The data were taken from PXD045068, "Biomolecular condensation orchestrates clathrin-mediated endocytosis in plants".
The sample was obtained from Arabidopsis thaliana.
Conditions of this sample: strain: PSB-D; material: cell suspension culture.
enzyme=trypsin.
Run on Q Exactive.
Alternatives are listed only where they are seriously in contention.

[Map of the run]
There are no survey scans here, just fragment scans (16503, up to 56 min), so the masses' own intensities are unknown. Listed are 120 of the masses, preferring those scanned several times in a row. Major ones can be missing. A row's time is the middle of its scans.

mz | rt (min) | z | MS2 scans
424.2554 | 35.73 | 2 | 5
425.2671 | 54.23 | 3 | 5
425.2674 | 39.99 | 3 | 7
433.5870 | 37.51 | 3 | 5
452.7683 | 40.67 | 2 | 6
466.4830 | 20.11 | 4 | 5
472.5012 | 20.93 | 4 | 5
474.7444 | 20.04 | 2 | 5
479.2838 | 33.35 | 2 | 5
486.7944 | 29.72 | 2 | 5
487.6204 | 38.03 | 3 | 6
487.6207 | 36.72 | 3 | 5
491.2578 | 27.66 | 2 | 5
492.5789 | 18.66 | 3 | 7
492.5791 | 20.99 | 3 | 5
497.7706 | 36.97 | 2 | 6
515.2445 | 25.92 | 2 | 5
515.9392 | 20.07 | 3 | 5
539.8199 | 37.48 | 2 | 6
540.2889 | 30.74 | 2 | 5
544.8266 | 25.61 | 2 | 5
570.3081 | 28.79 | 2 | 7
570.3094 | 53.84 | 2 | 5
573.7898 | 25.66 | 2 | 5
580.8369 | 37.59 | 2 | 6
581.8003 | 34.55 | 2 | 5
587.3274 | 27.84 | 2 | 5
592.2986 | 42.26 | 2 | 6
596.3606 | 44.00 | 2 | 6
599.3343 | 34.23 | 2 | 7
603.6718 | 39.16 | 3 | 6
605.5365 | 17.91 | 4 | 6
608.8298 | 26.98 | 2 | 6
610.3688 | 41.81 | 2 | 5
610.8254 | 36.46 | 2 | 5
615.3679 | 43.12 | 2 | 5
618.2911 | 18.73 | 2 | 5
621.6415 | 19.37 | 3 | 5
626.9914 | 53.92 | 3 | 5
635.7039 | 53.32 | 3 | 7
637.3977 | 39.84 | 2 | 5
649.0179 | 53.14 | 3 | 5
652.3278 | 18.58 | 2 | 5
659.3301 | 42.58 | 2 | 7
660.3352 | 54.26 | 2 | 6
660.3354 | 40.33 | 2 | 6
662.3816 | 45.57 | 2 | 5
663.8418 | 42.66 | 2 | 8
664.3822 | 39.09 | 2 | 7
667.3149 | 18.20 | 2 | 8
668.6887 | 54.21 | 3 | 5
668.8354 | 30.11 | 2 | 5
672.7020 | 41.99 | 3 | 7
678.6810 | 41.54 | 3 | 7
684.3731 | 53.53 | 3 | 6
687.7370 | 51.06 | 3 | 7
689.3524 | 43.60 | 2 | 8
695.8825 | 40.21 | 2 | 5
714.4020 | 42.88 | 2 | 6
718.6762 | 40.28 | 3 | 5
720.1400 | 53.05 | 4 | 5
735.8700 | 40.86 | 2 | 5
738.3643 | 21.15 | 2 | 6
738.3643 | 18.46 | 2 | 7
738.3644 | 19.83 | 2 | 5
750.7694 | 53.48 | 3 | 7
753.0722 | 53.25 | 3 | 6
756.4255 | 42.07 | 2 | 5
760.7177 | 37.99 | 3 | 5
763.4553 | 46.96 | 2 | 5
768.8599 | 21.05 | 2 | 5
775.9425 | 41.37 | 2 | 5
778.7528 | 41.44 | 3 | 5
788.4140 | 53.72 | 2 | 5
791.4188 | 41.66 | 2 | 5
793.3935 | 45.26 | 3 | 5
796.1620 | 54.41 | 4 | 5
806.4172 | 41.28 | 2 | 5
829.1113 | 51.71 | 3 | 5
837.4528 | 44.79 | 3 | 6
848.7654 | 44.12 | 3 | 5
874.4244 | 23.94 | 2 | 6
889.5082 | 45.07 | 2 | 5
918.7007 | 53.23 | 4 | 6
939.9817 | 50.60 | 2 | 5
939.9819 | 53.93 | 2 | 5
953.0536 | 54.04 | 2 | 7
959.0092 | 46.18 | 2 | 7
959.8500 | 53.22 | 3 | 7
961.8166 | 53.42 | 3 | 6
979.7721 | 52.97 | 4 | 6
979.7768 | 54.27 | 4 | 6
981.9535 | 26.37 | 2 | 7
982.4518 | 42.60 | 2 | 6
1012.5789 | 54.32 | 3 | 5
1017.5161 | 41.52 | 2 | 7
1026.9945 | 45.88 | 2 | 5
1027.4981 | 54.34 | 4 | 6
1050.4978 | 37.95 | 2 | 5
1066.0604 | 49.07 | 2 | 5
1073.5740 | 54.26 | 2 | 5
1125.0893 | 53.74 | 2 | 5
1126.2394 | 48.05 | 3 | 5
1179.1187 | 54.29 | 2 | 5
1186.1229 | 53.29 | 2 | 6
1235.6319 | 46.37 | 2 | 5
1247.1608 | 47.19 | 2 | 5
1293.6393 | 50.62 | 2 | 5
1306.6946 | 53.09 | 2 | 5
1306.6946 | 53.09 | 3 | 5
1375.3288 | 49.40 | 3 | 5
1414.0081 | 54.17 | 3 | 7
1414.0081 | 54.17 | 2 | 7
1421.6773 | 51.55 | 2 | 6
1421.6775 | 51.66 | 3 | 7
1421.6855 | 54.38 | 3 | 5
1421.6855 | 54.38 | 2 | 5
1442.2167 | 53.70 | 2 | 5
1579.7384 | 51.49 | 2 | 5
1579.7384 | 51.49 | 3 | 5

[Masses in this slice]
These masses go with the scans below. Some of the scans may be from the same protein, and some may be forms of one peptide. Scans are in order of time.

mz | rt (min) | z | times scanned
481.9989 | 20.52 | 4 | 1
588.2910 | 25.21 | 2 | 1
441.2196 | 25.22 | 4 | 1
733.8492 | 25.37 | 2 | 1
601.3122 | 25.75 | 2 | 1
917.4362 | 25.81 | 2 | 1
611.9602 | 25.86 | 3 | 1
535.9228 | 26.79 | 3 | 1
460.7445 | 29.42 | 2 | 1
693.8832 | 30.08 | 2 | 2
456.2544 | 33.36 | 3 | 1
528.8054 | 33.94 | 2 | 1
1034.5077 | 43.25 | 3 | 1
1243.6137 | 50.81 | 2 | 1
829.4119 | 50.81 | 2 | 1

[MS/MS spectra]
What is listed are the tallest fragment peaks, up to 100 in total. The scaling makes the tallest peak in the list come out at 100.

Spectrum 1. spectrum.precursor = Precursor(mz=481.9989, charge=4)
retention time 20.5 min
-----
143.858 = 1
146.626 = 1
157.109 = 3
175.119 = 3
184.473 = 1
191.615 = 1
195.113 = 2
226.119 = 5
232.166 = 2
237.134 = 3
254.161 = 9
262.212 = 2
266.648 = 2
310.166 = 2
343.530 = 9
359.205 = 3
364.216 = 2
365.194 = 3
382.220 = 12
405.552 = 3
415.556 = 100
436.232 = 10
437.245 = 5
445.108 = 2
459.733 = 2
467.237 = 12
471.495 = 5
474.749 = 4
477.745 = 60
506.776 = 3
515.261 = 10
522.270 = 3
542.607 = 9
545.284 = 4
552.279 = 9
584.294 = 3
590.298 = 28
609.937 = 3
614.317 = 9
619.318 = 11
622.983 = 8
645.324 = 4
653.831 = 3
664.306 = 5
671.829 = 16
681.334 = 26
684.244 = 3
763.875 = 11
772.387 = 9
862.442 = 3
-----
Annotated peaks: 157.109 [y1-H2O], 175.119 [y1], 191.615 [b3++], 226.119 [int(PQ)], 237.134 [b2-NH3], 254.161 [b2], 310.166 [y5++], 343.530 [y8+++], 359.205 [y3], 364.216 [b3-H2O], 365.194 [b3-NH3], 382.220 [b3], 415.556 [y10+++], 436.232 [b11+++], 477.745 [p-NH3++++], 515.261 [y13+++], 522.270 [y4], 584.294 [b15+++], 590.298 [y15+++], 614.317 [y10-NH3++], 619.318 [y5], 645.324 [b11-NH3++], 653.831 [b11++], 664.306 [b6-NH3], 671.829 [y11-NH3++], 681.334 [b6], 763.875 [y13-NH3++], 772.387 [y13++]
Likeliest peptide: RPQPSDSERPRPYSPR
Certainty: 99%
Close rivals: none
From: Similarity to transcription regulator (Q9FK48)

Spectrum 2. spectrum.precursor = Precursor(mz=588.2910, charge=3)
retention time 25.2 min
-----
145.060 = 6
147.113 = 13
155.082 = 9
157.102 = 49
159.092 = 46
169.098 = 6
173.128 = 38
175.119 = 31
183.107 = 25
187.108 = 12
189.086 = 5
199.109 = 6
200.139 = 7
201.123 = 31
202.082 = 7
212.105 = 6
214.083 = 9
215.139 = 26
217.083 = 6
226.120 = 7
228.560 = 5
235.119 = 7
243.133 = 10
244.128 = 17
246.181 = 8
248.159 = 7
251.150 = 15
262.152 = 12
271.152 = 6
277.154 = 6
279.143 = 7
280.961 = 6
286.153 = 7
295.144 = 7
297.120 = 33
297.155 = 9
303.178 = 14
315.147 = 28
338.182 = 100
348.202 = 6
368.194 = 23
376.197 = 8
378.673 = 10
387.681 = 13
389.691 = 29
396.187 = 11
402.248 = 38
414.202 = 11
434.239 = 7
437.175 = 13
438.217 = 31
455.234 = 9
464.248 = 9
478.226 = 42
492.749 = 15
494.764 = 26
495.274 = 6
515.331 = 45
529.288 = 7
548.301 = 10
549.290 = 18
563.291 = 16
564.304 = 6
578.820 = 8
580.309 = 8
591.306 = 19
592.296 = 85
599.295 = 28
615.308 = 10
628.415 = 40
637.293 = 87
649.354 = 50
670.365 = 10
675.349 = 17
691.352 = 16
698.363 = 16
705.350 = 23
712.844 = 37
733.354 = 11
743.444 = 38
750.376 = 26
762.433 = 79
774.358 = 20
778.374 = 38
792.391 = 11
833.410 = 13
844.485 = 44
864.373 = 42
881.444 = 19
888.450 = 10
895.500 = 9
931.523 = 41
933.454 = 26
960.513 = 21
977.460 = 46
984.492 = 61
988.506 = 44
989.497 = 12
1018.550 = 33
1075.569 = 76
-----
Annotated peaks: 159.092 [immonium W], 175.119 [y1], 271.152 [b2], 338.182 [y2], 348.202 [int(PIH)], 378.673 [y6-H2O++], 387.681 [y6++], 389.691 [b6++], 437.175 [int(HPSD)], 438.217 [b7++], 455.234 [b4], 492.749 [y8++], 494.764 [b8++], 563.291 [b9++], 564.304 [a5], 592.296 [b5], 637.293 [y5], 712.844 [b12++], 750.376 [a6], 774.358 [y6], 778.374 [b6], 960.513 [a8], 984.492 [y8], 988.506 [b8]
Likeliest peptide: RNPSHWPIHPSDYR selected as M+1
Certainty: 99%
Close rivals: none
From: 2-oxoglutarate (2OG) and Fe(II)-dependent oxygenase superfamily protein (DL4195C, F4JLS2)

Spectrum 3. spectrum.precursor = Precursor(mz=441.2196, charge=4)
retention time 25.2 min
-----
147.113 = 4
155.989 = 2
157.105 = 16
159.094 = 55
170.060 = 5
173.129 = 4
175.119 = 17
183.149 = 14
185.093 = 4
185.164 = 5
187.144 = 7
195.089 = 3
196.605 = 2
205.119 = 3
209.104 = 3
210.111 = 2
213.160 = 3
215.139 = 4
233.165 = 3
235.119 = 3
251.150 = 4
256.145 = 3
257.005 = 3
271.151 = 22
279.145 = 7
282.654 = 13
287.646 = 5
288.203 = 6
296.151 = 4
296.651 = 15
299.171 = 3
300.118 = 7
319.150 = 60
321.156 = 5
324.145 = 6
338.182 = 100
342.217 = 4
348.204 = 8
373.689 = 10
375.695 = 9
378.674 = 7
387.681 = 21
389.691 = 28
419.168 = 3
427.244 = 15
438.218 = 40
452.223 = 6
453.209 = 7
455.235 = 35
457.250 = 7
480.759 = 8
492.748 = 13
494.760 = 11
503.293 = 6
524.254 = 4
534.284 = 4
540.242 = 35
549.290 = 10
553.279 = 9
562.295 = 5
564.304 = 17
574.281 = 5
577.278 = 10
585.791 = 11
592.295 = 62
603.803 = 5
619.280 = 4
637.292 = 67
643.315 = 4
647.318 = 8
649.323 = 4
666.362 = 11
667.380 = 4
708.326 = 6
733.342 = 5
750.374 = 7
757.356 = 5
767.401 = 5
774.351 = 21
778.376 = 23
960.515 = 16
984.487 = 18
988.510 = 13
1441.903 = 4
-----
Annotated peaks: 159.094 [immonium W], 175.119 [y1], 185.093 [int(PS)], 235.119 [int(HP)], 251.150 [int(IH)], 271.151 [b2], 287.646 [b5-H2O++], 296.151 [int(HW-CO)], 296.651 [b5++], 300.118 [int(PSD)], 319.150 [y5++], 321.156 [y2-NH3], 324.145 [int(HW)], 338.182 [y2], 348.204 [int(PIH)], 378.674 [y6-H2O++], 387.681 [y6++], 389.691 [b6++], 427.244 [a4], 438.218 [b7++], 453.209 [y3], 455.235 [b4], 492.748 [y8++], 494.760 [b8++], 534.284 [int(HWPI)], 540.242 [y4], 564.304 [a5], 574.281 [b5-H2O], 577.278 [y9-NH3++], 585.791 [y9++], 592.295 [b5], 619.280 [y5-H2O], 637.292 [y5], 647.318 [int(PIHPSD)], 750.374 [a6], 774.351 [y6], 778.376 [b6], 960.515 [a8], 984.487 [y8], 988.510 [b8]
Likeliest peptide: RNPSHWPIHPSDYR
Certainty: 99%
Close rivals: none
From: 2-oxoglutarate (2OG) and Fe(II)-dependent oxygenase superfamily protein (DL4195C, F4JLS2)

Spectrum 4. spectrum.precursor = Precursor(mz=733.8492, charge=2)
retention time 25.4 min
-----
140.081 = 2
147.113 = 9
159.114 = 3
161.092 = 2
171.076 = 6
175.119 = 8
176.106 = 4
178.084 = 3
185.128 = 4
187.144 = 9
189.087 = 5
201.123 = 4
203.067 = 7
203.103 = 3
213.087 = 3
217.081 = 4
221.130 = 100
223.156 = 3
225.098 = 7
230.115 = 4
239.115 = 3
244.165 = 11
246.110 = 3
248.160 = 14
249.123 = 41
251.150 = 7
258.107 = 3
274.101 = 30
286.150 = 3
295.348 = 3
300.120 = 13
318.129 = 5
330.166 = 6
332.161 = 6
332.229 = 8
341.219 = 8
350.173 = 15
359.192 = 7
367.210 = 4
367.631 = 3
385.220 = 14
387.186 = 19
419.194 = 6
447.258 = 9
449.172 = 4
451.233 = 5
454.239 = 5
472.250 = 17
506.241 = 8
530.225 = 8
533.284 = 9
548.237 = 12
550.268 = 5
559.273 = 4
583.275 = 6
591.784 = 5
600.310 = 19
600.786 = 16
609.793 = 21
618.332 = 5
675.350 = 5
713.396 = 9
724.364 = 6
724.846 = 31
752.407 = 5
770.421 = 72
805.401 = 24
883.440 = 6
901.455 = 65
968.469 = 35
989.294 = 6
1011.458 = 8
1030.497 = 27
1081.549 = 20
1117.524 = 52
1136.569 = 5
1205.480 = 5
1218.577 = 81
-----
Annotated peaks: 147.113 [y1], 161.092 [int(TS-CO)], 171.076 [int(TS-H2O)], 189.087 [int(TS)], 217.081 [int(SE)], 221.130 [a2], 225.098 [int(SH)], 239.115 [int(HT)], 248.160 [y2], 249.123 [b2], 300.120 [int(TSE-H2O)], 318.129 [int(TSE)], 332.161 [b3-H2O], 350.173 [b3], 367.210 [y3-H2O], 385.220 [y3], 419.194 [b4-H2O], 449.172 [int(TSEM)], 451.233 [y8++], 454.239 [y4-H2O], 472.250 [y4], 548.237 [b5-H2O], 550.268 [y10-H2O++], 559.273 [y10++], 600.310 [y5], 600.786 [y11-H2O++], 609.793 [y11++], 713.396 [y6], 724.846 [p-H2O++], 752.407 [y7-H2O], 770.421 [y7], 883.440 [y8-H2O], 901.455 [y8], 1030.497 [y9], 1117.524 [y10], 1218.577 [y11]
Likeliest peptide: TFTSEMGLQSHTK
Certainty: 99%
Close rivals: none
From: Histone deacetylase HDT3 (HDT3, Q9LZR5)

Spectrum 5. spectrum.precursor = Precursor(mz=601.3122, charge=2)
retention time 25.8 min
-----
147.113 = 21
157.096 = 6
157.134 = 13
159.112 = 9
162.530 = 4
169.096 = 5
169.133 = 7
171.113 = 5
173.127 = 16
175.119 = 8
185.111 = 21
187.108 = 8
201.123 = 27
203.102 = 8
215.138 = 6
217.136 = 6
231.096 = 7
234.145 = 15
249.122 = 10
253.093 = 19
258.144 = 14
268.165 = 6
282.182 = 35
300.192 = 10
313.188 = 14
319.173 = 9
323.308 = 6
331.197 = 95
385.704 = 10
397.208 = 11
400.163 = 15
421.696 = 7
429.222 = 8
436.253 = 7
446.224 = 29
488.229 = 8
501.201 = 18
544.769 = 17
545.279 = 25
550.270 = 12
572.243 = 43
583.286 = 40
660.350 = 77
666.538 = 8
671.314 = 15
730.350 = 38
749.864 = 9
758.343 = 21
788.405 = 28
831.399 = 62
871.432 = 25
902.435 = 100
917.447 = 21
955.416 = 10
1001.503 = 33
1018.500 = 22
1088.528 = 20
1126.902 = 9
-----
Annotated peaks: 147.113 [y1], 159.112 [int(SV-CO)], 169.096 [int(SV-H2O)], 171.113 [int(VA)], 173.127 [a2], 187.108 [int(SV)], 201.123 [b2], 234.145 [y2], 249.122 [int(TF)], 253.093 [int(HD)], 258.144 [int(SVA)], 282.182 [b3-H2O], 300.192 [b3], 313.188 [y3-H2O], 331.197 [y3], 400.163 [int(FHD)], 446.224 [y4], 544.769 [y10++], 583.286 [y5], 730.350 [y6], 831.399 [y7], 871.432 [b8], 902.435 [y8], 1001.503 [y9], 1088.528 [y10]
Likeliest peptide: LSVATFHDPSK
Certainty: 99%
Close rivals: none
From: 2-oxoglutarate (2OG) and Fe(II)-dependent oxygenase superfamily protein (DL4195C, F4JLS2)
Apparently also in the isolation window: ALTEQPMLSGR, charge 2, m/z 601.81; its peaks: 175.119 [y1], 319.173 [y3], 660.350 [y6], 788.405 [y7], 917.447 [y8], 1018.500 [y9]

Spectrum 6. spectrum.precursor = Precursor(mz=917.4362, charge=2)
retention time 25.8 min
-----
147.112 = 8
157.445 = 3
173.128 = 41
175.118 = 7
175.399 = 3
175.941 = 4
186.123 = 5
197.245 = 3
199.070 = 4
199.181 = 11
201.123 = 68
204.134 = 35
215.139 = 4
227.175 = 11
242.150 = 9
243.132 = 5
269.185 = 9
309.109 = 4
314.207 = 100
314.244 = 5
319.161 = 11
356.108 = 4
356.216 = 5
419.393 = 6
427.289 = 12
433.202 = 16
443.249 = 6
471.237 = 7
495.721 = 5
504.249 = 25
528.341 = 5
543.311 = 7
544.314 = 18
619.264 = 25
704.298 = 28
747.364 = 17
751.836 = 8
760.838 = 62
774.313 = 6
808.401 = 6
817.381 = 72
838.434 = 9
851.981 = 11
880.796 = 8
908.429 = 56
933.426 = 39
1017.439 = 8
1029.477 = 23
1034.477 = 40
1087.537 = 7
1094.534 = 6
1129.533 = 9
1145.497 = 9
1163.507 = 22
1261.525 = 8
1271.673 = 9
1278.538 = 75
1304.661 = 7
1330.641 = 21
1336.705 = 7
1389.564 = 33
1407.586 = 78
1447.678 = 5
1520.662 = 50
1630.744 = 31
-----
Annotated peaks: 147.112 [y1], 173.128 [a2], 186.123 [y2-H2O], 199.181 [int(LL-CO)], 201.123 [b2], 204.134 [y2], 215.139 [int(LE-CO)], 227.175 [int(LL)], 243.132 [int(LE)], 314.207 [b3], 319.161 [y3], 356.216 [int(LLE)], 427.289 [b4], 433.202 [y4], 504.249 [y5], 619.264 [y6], 704.298 [y13++], 747.364 [y7], 751.836 [y14-H2O++], 760.838 [y14++], 817.381 [y15++], 908.429 [p-H2O++], 933.426 [y9], 1017.439 [y10-NH3], 1034.477 [y10], 1145.497 [y11-H2O], 1163.507 [y11], 1261.525 [y12-NH3], 1278.538 [y12], 1330.641 [b12], 1389.564 [y13-H2O], 1407.586 [y13], 1520.662 [y14], 1630.744 [b15]
Likeliest peptide: SLLLEDETGEKDANDGK
Certainty: 99%
Close rivals: none
From: UTP:RNA uridylyltransferase 1 (URT1, O64642)

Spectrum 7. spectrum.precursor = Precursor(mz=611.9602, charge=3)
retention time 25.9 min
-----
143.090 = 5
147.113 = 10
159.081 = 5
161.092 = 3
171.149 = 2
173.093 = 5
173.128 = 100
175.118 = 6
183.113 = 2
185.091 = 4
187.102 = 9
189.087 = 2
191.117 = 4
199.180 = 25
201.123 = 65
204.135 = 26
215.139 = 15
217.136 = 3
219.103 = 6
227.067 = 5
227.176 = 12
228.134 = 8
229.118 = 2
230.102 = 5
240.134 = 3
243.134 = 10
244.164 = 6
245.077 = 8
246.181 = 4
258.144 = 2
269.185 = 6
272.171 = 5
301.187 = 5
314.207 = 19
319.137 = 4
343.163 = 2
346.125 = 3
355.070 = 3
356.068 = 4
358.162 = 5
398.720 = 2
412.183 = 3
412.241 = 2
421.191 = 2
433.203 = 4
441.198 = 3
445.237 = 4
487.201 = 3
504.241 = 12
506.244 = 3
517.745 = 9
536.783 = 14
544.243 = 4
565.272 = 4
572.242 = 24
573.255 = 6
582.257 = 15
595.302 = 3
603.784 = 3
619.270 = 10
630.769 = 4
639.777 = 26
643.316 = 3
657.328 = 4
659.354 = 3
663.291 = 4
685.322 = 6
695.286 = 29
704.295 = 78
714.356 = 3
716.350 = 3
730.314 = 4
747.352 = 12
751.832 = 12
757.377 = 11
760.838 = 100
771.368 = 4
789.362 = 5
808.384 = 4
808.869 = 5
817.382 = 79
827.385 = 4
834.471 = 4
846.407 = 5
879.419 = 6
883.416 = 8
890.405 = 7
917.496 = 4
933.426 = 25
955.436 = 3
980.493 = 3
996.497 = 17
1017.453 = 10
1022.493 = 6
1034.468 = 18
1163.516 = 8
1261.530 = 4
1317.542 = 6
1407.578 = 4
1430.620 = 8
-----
The same neutral mass as scan 6, in a different charge state and at about the same time. Recurring here: that scan's y7, y9, y10, y11, y13, y13++, y14++ and y15++.
Annotated peaks: 147.113 [y1], 173.128 [a2], 183.113 [b2-H2O], 199.180 [int(LL-CO)], 201.123 [b2], 204.135 [y2], 215.139 [int(LE-CO)], 227.067 [int(ED-H2O)], 227.176 [int(LL)], 240.134 [int(EK-H2O)], 243.134 [int(LE)], 245.077 [int(ED)], 258.144 [int(EK)], 314.207 [b3], 346.125 [int(DET)], 358.162 [int(LED)], 433.203 [y4], 487.201 [int(LEDE)], 504.241 [y5], 517.745 [y10++], 573.255 [y11-H2O++], 582.257 [y11++], 619.270 [y6], 630.769 [y12-H2O++], 639.777 [y12++], 695.286 [y13-H2O++], 704.295 [y13++], 747.352 [y7], 751.832 [y14-H2O++], 760.838 [y14++], 808.384 [y15-H2O++], 808.869 [y15-NH3++], 817.382 [y15++], 933.426 [y9], 1017.453 [y10-NH3], 1034.468 [y10], 1163.516 [y11], 1261.530 [y12-NH3], 1407.578 [y13]
Likeliest peptide: SLLLEDETGEKDANDGK
Certainty: 99%
Close rivals: none
From: UTP:RNA uridylyltransferase 1 (URT1, O64642)

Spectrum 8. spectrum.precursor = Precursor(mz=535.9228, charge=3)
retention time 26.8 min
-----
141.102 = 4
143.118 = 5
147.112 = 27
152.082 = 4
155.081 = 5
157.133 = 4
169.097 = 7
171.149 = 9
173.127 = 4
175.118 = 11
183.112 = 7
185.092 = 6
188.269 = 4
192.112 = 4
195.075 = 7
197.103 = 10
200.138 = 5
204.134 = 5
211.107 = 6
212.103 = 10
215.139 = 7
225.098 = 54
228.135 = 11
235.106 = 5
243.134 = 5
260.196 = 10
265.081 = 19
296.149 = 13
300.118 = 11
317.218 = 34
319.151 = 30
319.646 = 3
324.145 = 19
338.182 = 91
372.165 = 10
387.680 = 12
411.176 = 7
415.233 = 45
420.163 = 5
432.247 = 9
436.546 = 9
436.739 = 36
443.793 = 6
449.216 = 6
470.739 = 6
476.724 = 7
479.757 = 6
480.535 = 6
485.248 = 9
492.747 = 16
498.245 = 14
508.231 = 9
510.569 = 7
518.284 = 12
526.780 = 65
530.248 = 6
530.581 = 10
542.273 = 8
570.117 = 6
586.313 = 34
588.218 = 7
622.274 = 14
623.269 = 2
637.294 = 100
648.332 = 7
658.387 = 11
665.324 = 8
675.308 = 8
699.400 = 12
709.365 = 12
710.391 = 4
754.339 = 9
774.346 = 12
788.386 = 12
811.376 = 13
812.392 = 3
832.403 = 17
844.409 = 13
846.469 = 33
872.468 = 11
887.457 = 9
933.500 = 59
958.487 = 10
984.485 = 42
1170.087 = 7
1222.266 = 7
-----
Against scan 3, the neutral mass is about 156.10 Da lighter. Recurring here: that scan's y1, y2, y5, y5++, y6, y6++, y8 and y8++. Shifted by that mass: scan 3's b6 to 622.274 (b5 here), b8 to 832.403 (b7 here).
Annotated peaks: 175.118 [y1], 195.075 [b2-NH3], 212.103 [b2], 300.118 [int(PSD)], 319.151 [y5++], 338.182 [y2], 387.680 [y6++], 411.176 [int(SHW)], 436.546 [y10+++], 476.724 [b8-NH3++], 492.747 [y8++], 508.231 [int(PSHW)], 530.248 [p-NH3+++], 530.581 [p-NH3+++ M+1], 622.274 [b5], 637.294 [y5], 774.346 [y6], 832.403 [b7], 984.485 [y8]
Likeliest peptide: NPSHWPIHPSDYR
Certainty: 99%
Close rivals: none
From: 2-oxoglutarate (2OG) and Fe(II)-dependent oxygenase superfamily protein (DL4195C, F4JLS2)

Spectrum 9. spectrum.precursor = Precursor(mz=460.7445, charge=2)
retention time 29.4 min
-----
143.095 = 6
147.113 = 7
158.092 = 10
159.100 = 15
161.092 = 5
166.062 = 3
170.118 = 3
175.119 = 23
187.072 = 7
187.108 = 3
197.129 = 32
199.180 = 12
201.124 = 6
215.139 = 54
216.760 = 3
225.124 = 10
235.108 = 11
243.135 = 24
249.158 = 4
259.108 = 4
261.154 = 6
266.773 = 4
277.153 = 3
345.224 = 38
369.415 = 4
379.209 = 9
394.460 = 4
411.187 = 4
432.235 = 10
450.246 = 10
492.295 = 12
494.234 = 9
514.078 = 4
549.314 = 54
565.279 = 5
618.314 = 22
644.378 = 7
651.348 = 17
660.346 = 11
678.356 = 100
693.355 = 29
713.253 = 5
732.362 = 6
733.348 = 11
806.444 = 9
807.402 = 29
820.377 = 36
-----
Annotated peaks: 158.092 [y1-NH3], 175.119 [y1], 215.139 [a2], 225.124 [b2-H2O], 243.135 [b2], 432.235 [y3-H2O], 450.246 [y3], 565.279 [y4], 618.314 [b5], 660.346 [y5-H2O], 678.356 [y5], 807.402 [y6]
Likeliest peptide: IEIDFQR
Certainty: 50%
Close rivals: IELDFQR (confidence 50%)
Leucine and isoleucine cannot be told apart here.
From: RING/U-box superfamily protein (PIR1, Q8L7B1)

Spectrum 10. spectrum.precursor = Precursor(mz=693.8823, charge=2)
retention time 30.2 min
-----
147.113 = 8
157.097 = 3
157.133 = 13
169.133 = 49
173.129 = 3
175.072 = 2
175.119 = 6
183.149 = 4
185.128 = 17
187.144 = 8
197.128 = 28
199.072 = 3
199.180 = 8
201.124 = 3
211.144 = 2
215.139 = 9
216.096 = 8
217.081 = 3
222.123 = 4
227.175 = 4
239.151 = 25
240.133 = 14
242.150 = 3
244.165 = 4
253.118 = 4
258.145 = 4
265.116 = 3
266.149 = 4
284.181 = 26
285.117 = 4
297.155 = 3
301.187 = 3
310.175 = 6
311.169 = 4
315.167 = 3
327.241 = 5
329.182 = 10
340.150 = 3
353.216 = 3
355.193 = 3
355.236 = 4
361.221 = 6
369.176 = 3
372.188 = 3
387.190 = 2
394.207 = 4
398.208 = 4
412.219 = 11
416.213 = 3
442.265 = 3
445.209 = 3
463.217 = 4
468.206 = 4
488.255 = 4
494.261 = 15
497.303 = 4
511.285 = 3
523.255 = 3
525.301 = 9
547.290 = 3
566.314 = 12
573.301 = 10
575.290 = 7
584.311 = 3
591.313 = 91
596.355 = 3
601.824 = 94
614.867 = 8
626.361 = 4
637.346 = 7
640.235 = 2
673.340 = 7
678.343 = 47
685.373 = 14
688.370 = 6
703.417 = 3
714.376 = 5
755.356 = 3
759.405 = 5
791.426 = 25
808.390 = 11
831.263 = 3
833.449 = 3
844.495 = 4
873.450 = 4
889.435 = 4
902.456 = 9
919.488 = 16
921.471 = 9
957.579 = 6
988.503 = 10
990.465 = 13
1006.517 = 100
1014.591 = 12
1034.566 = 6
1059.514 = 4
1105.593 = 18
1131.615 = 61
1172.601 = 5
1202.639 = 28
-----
Annotated peaks: 147.113 [y1], 157.133 [a2], 169.133 [int(PV-CO)], 173.129 [int(LS-CO)], 185.128 [b2], 197.128 [int(PV)], 201.124 [int(LS)], 216.096 [int(SQ)], 242.150 [int(QL)], 297.155 [int(VSQ-H2O)], 310.175 [y2], 311.169 [int(SQL-H2O)], 315.167 [int(VSQ)], 329.182 [int(SQL)], 369.176 [int(SPPS)], 412.219 [int(PVSQ)], 416.213 [int(SQLS)], 445.209 [int(PPSY)], 494.261 [y4], 525.301 [int(PVSQL)], 573.301 [y5-H2O], 591.313 [y5], 601.824 [y11++], 637.346 [y12++], 678.343 [y6], 685.373 [p-NH3++], 791.426 [y7], 902.456 [y8-NH3], 919.488 [y8], 988.503 [y9-H2O], 1006.517 [y9], 1105.593 [y10], 1202.639 [y11]
Likeliest peptide: IAPVSQLSPPSYK
Certainty: 99%
Close rivals: none
From: 2-oxoglutarate (2OG) and Fe(II)-dependent oxygenase superfamily protein (DL4195C, F4JLS2)
Apparently also in the isolation window: QKPIINFADSVR, charge 2, m/z 694.39; its peaks: 175.119 [y1], 361.221 [y3], 808.390 [y7], 921.471 [y8], 1034.566 [y9], 1131.615 [y10]

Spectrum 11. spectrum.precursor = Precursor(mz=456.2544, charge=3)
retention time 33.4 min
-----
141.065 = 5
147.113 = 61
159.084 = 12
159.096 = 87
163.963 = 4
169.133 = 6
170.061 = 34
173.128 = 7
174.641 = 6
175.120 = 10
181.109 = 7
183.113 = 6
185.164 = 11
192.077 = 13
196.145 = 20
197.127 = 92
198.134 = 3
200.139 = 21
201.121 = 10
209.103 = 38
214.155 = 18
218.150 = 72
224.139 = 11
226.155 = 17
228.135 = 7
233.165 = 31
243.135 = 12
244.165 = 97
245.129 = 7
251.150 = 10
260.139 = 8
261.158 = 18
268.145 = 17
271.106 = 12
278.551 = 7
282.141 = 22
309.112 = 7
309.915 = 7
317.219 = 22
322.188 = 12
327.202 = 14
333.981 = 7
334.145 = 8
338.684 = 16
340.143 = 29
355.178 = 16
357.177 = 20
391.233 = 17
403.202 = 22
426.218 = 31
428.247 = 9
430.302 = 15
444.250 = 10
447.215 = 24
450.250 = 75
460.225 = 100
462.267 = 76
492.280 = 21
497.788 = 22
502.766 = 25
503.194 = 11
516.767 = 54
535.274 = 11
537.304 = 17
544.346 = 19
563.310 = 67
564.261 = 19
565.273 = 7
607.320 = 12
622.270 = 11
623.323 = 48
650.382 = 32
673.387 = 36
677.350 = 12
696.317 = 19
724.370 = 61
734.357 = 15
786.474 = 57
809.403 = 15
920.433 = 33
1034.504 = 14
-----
Annotated peaks: 147.113 [y1], 181.109 [int(AH-CO)], 200.139 [y2-H2O], 201.121 [y2-NH3], 209.103 [int(AH)], 214.155 [a2], 218.150 [y2], 224.139 [b2-H2O], 228.135 [int(NL)], 243.135 [int(LE)], 251.150 [int(HL)], 282.141 [b5-H2O++], 317.219 [y3], 322.188 [int(AHL)], 327.202 [int(NLV)], 338.684 [b6-H2O++], 340.143 [int(MAH)], 355.178 [b3-H2O], 357.177 [int(LEN)], 403.202 [b7-H2O++], 426.218 [b4-H2O], 430.302 [y4], 450.250 [p-H2O+++], 460.225 [b8-H2O++], 462.267 [y8++], 497.788 [y9++], 516.767 [b9-H2O++], 544.346 [y5], 563.310 [y10++], 564.261 [b5-NH3], 673.387 [y6], 677.350 [b6-NH3], 786.474 [y7], 920.433 [b8-NH3]
Likeliest peptide: QLMAHLENLVAK
Certainty: 99%
Close rivals: none
From: UTP:RNA uridylyltransferase 1 (URT1, O64642)
Apparently also in the isolation window: WTMTFPK, charge 2, m/z 455.73; its peaks: 244.165 [y2], 391.233 [y3], 492.280 [y4], 623.323 [y5], 724.370 [y6]

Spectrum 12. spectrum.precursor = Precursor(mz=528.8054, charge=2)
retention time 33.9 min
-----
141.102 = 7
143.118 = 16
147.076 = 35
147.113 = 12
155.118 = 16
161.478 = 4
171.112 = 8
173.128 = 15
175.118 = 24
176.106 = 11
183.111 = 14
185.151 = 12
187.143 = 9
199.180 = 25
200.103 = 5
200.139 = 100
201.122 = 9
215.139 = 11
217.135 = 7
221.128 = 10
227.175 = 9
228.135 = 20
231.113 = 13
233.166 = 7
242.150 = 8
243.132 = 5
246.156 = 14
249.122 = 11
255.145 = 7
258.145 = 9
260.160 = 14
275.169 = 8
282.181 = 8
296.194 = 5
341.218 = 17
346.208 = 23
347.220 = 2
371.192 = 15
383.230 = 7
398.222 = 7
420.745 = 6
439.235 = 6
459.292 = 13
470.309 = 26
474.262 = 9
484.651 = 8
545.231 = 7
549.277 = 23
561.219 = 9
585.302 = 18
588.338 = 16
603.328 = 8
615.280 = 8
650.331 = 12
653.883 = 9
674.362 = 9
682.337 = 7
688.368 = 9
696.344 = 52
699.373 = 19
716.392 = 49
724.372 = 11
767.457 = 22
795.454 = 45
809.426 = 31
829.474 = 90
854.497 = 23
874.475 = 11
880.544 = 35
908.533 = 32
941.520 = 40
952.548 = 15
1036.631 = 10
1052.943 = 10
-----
Annotated peaks: 147.113 [y1], 200.139 [a2], 228.135 [b2], 258.145 [y2-NH3], 275.169 [y2], 341.218 [b3], 346.208 [y3], 371.192 [int(LQE)], 459.292 [y4], 588.338 [y5], 699.373 [y6-NH3], 716.392 [y6], 829.474 [y7]
Likeliest peptide: NLLQEIAQK
Certainty: 99%
Close rivals: none
From: Double-stranded RNA-binding protein 4 (DBR4, Q8H1D4)

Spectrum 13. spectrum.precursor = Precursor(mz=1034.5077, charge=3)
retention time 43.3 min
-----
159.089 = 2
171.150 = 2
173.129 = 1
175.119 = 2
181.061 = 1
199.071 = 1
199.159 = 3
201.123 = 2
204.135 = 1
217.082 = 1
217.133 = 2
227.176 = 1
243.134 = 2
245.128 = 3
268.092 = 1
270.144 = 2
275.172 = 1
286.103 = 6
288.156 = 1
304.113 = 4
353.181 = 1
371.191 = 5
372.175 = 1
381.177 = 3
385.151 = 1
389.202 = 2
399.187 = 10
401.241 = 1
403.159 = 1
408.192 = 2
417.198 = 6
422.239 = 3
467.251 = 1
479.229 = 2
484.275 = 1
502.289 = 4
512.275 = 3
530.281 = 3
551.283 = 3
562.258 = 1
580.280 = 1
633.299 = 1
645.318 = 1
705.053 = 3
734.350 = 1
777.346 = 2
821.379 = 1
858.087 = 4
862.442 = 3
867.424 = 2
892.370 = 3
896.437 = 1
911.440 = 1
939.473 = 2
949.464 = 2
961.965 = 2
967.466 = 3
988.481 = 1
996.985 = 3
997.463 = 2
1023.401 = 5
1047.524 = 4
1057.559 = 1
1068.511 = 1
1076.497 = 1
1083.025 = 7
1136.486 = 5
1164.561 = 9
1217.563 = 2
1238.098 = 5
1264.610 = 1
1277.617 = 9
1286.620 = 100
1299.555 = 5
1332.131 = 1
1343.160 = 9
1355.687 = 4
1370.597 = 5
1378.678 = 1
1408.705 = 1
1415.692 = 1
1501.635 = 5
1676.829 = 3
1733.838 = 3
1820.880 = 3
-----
Annotated peaks: 173.129 [int(SL-CO)], 199.071 [b2-H2O], 201.123 [int(SL)], 204.135 [y2], 217.082 [b2], 217.133 [int(PF-CO)], 227.176 [int(LL)], 245.128 [int(PF)], 270.144 [int(APT)], 275.172 [y3], 286.103 [b3-H2O], 288.156 [int(SSL)], 304.113 [b3], 389.202 [a4], 399.187 [b4-H2O], 401.241 [int(SSLL)], 408.192 [int(PFY)], 417.198 [b4], 422.239 [y4], 479.229 [int(PFYA)], 502.289 [a5], 512.275 [b5-H2O], 530.281 [b5], 551.283 [y5], 867.424 [y17++], 939.473 [y9], 988.481 [y20-NH3++], 996.985 [y20++], 1047.524 [y21++], 1083.025 [y22++], 1164.561 [y23++], 1217.563 [b24-H2O++], 1238.098 [y24++], 1277.617 [y25-H2O++], 1286.620 [y25++], 1343.160 [y26++], 1355.687 [y13], 1676.829 [y16], 1733.838 [y17], 1820.880 [y18]
Likeliest peptide: ESSLLPFYATATSGPSHAPTFTSTVEFAGK
Certainty: 99%
Close rivals: none
From: Double-stranded RNA-binding protein 4 (DBR4, Q8H1D4)

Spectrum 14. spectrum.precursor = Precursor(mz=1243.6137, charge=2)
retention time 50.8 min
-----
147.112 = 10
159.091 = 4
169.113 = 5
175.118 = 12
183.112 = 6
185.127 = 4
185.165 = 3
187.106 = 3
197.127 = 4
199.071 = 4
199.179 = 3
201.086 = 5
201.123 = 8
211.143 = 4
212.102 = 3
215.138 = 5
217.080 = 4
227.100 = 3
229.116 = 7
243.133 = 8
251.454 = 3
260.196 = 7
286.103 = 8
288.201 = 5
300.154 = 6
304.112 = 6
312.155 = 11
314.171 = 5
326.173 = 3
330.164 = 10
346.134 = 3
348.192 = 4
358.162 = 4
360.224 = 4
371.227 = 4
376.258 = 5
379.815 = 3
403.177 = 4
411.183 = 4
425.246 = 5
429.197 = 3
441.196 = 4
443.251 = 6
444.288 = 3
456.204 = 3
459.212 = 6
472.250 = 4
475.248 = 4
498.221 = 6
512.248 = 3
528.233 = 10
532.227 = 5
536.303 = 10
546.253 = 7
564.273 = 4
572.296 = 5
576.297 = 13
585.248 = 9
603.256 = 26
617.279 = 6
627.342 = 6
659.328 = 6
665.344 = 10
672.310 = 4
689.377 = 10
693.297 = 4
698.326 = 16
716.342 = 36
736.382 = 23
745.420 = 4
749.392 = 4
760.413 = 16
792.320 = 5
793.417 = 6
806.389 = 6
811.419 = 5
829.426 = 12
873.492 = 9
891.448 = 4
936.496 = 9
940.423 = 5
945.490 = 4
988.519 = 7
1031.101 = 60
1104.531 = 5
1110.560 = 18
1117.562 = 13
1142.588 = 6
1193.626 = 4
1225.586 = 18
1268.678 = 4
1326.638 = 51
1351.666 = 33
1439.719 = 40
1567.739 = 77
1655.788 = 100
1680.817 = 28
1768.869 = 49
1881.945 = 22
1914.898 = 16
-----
Annotated peaks: 147.112 [y1], 183.112 [b2-H2O], 201.123 [b2], 286.103 [int(SES-H2O)], 300.154 [int(DIA)], 304.112 [int(SES)], 312.155 [b3-H2O], 330.164 [b3], 348.192 [int(SFL)], 360.224 [y4], 425.246 [b4-H2O], 429.197 [int(EDIA)], 443.251 [b4], 475.248 [y5], 572.296 [b5], 576.297 [y6], 659.328 [b6], 689.377 [y7], 760.413 [y8], 806.389 [b7], 873.492 [y9], 988.519 [y10], 1117.562 [y11], 1351.666 [y13], 1567.739 [y15], 1680.817 [y16], 1914.898 [y18]
Likeliest peptide: LSEIESFLSESFEDIALTDAAAK
Certainty: 99%
Close rivals: none
From: Plant intracellular Ras-group-related LRR protein 9 (PIRL9, Q8VYG9)

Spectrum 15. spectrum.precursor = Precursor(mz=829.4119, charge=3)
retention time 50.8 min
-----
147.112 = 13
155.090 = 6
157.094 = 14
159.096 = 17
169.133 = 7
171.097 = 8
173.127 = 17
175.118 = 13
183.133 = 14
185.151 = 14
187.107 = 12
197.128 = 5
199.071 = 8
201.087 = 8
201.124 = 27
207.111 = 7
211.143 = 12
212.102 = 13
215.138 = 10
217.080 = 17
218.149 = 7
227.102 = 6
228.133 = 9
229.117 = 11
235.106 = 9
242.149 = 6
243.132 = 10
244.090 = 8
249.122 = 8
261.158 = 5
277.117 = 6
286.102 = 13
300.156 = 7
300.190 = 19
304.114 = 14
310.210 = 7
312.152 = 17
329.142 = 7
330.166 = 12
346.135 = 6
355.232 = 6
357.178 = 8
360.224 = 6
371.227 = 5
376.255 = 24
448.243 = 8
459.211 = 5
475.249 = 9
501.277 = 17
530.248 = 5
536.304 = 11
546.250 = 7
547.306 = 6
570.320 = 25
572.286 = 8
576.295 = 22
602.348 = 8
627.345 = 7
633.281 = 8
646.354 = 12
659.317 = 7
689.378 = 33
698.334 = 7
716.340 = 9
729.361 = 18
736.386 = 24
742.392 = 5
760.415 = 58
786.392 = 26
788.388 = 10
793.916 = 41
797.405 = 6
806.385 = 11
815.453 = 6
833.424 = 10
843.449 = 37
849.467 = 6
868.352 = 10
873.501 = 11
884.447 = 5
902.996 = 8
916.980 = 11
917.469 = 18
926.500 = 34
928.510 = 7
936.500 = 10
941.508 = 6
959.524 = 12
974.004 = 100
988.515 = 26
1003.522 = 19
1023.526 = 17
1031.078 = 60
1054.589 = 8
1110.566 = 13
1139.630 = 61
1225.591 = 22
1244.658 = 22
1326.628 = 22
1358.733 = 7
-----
Same neutral mass as scan 14, in a different charge state and at about the same time. Recurring here: scan 14's y1, y4, y5, y6, y7, y8, y9 and y10.
Annotated peaks: 147.112 [y1], 173.127 [a2], 201.124 [b2], 218.149 [y2], 286.102 [int(SES-H2O)], 300.156 [int(DIA)], 304.114 [int(SES)], 312.152 [b3-H2O], 329.142 [int(DAAA)], 330.166 [b3], 360.224 [y4], 475.249 [y5], 572.286 [b5], 576.295 [y6], 659.317 [b6], 689.378 [y7], 742.392 [y8-H2O], 760.415 [y8], 788.388 [b7-H2O], 806.385 [b7], 873.501 [y9], 988.515 [y10]
Likeliest peptide: LSEIESFLSESFEDIALTDAAAK
Certainty: 99%
Close rivals: none
From: Plant intracellular Ras-group-related LRR protein 9 (PIRL9, Q8VYG9)

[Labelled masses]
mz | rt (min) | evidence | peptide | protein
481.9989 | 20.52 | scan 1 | RPQPSDSERPRPYSPR | Similarity to transcription regulator (Q9FK48)
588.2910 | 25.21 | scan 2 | RNPSHWPIHPSDYR selected as M+1 | 2-oxoglutarate (2OG) and Fe(II)-dependent oxygenase superfamily protein (F4JLS2)
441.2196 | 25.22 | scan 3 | RNPSHWPIHPSDYR | 2-oxoglutarate (2OG) and Fe(II)-dependent oxygenase superfamily protein (F4JLS2)
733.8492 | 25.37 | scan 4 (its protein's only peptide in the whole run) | TFTSEMGLQSHTK | HDT3 (rests on one peptide)
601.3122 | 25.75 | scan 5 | LSVATFHDPSK | 2-oxoglutarate (2OG) and Fe(II)-dependent oxygenase superfamily protein (F4JLS2)
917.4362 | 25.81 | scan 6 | SLLLEDETGEKDANDGK | URT1
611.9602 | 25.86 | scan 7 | SLLLEDETGEKDANDGK | URT1
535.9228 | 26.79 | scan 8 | NPSHWPIHPSDYR | 2-oxoglutarate (2OG) and Fe(II)-dependent oxygenase superfamily protein (F4JLS2)
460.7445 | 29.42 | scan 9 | IEIDFQR (I or L uncertain) | PIR1
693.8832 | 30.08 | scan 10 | IAPVSQLSPPSYK | 2-oxoglutarate (2OG) and Fe(II)-dependent oxygenase superfamily protein (F4JLS2)
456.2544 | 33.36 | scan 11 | QLMAHLENLVAK | URT1
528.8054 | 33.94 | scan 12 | NLLQEIAQK | DBR4
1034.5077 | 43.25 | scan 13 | ESSLLPFYATATSGPSHAPTFTSTVEFAGK | DBR4
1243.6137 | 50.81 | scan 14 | LSEIESFLSESFEDIALTDAAAK | PIRL9
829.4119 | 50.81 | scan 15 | LSEIESFLSESFEDIALTDAAAK | PIRL9

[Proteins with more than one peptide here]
- Scans 2, 3, 5, 8 and 10: 4 peptides of 2-oxoglutarate (2OG) and Fe(II)-dependent oxygenase superfamily protein (DL4195C, F4JLS2). These scans cover residues 168-181, 311-321 and 325-337 of its 364 residues.
- Scans 6, 7 and 11: 2 peptides of UTP:RNA uridylyltransferase 1 (URT1, O64642). These scans cover residues 377-393 and 457-468 of its 764 residues.
- Scans 12 and 13: 2 peptides of Double-stranded RNA-binding protein 4 (DBR4, Q8H1D4). These scans cover residues 85-123 of its 355 residues.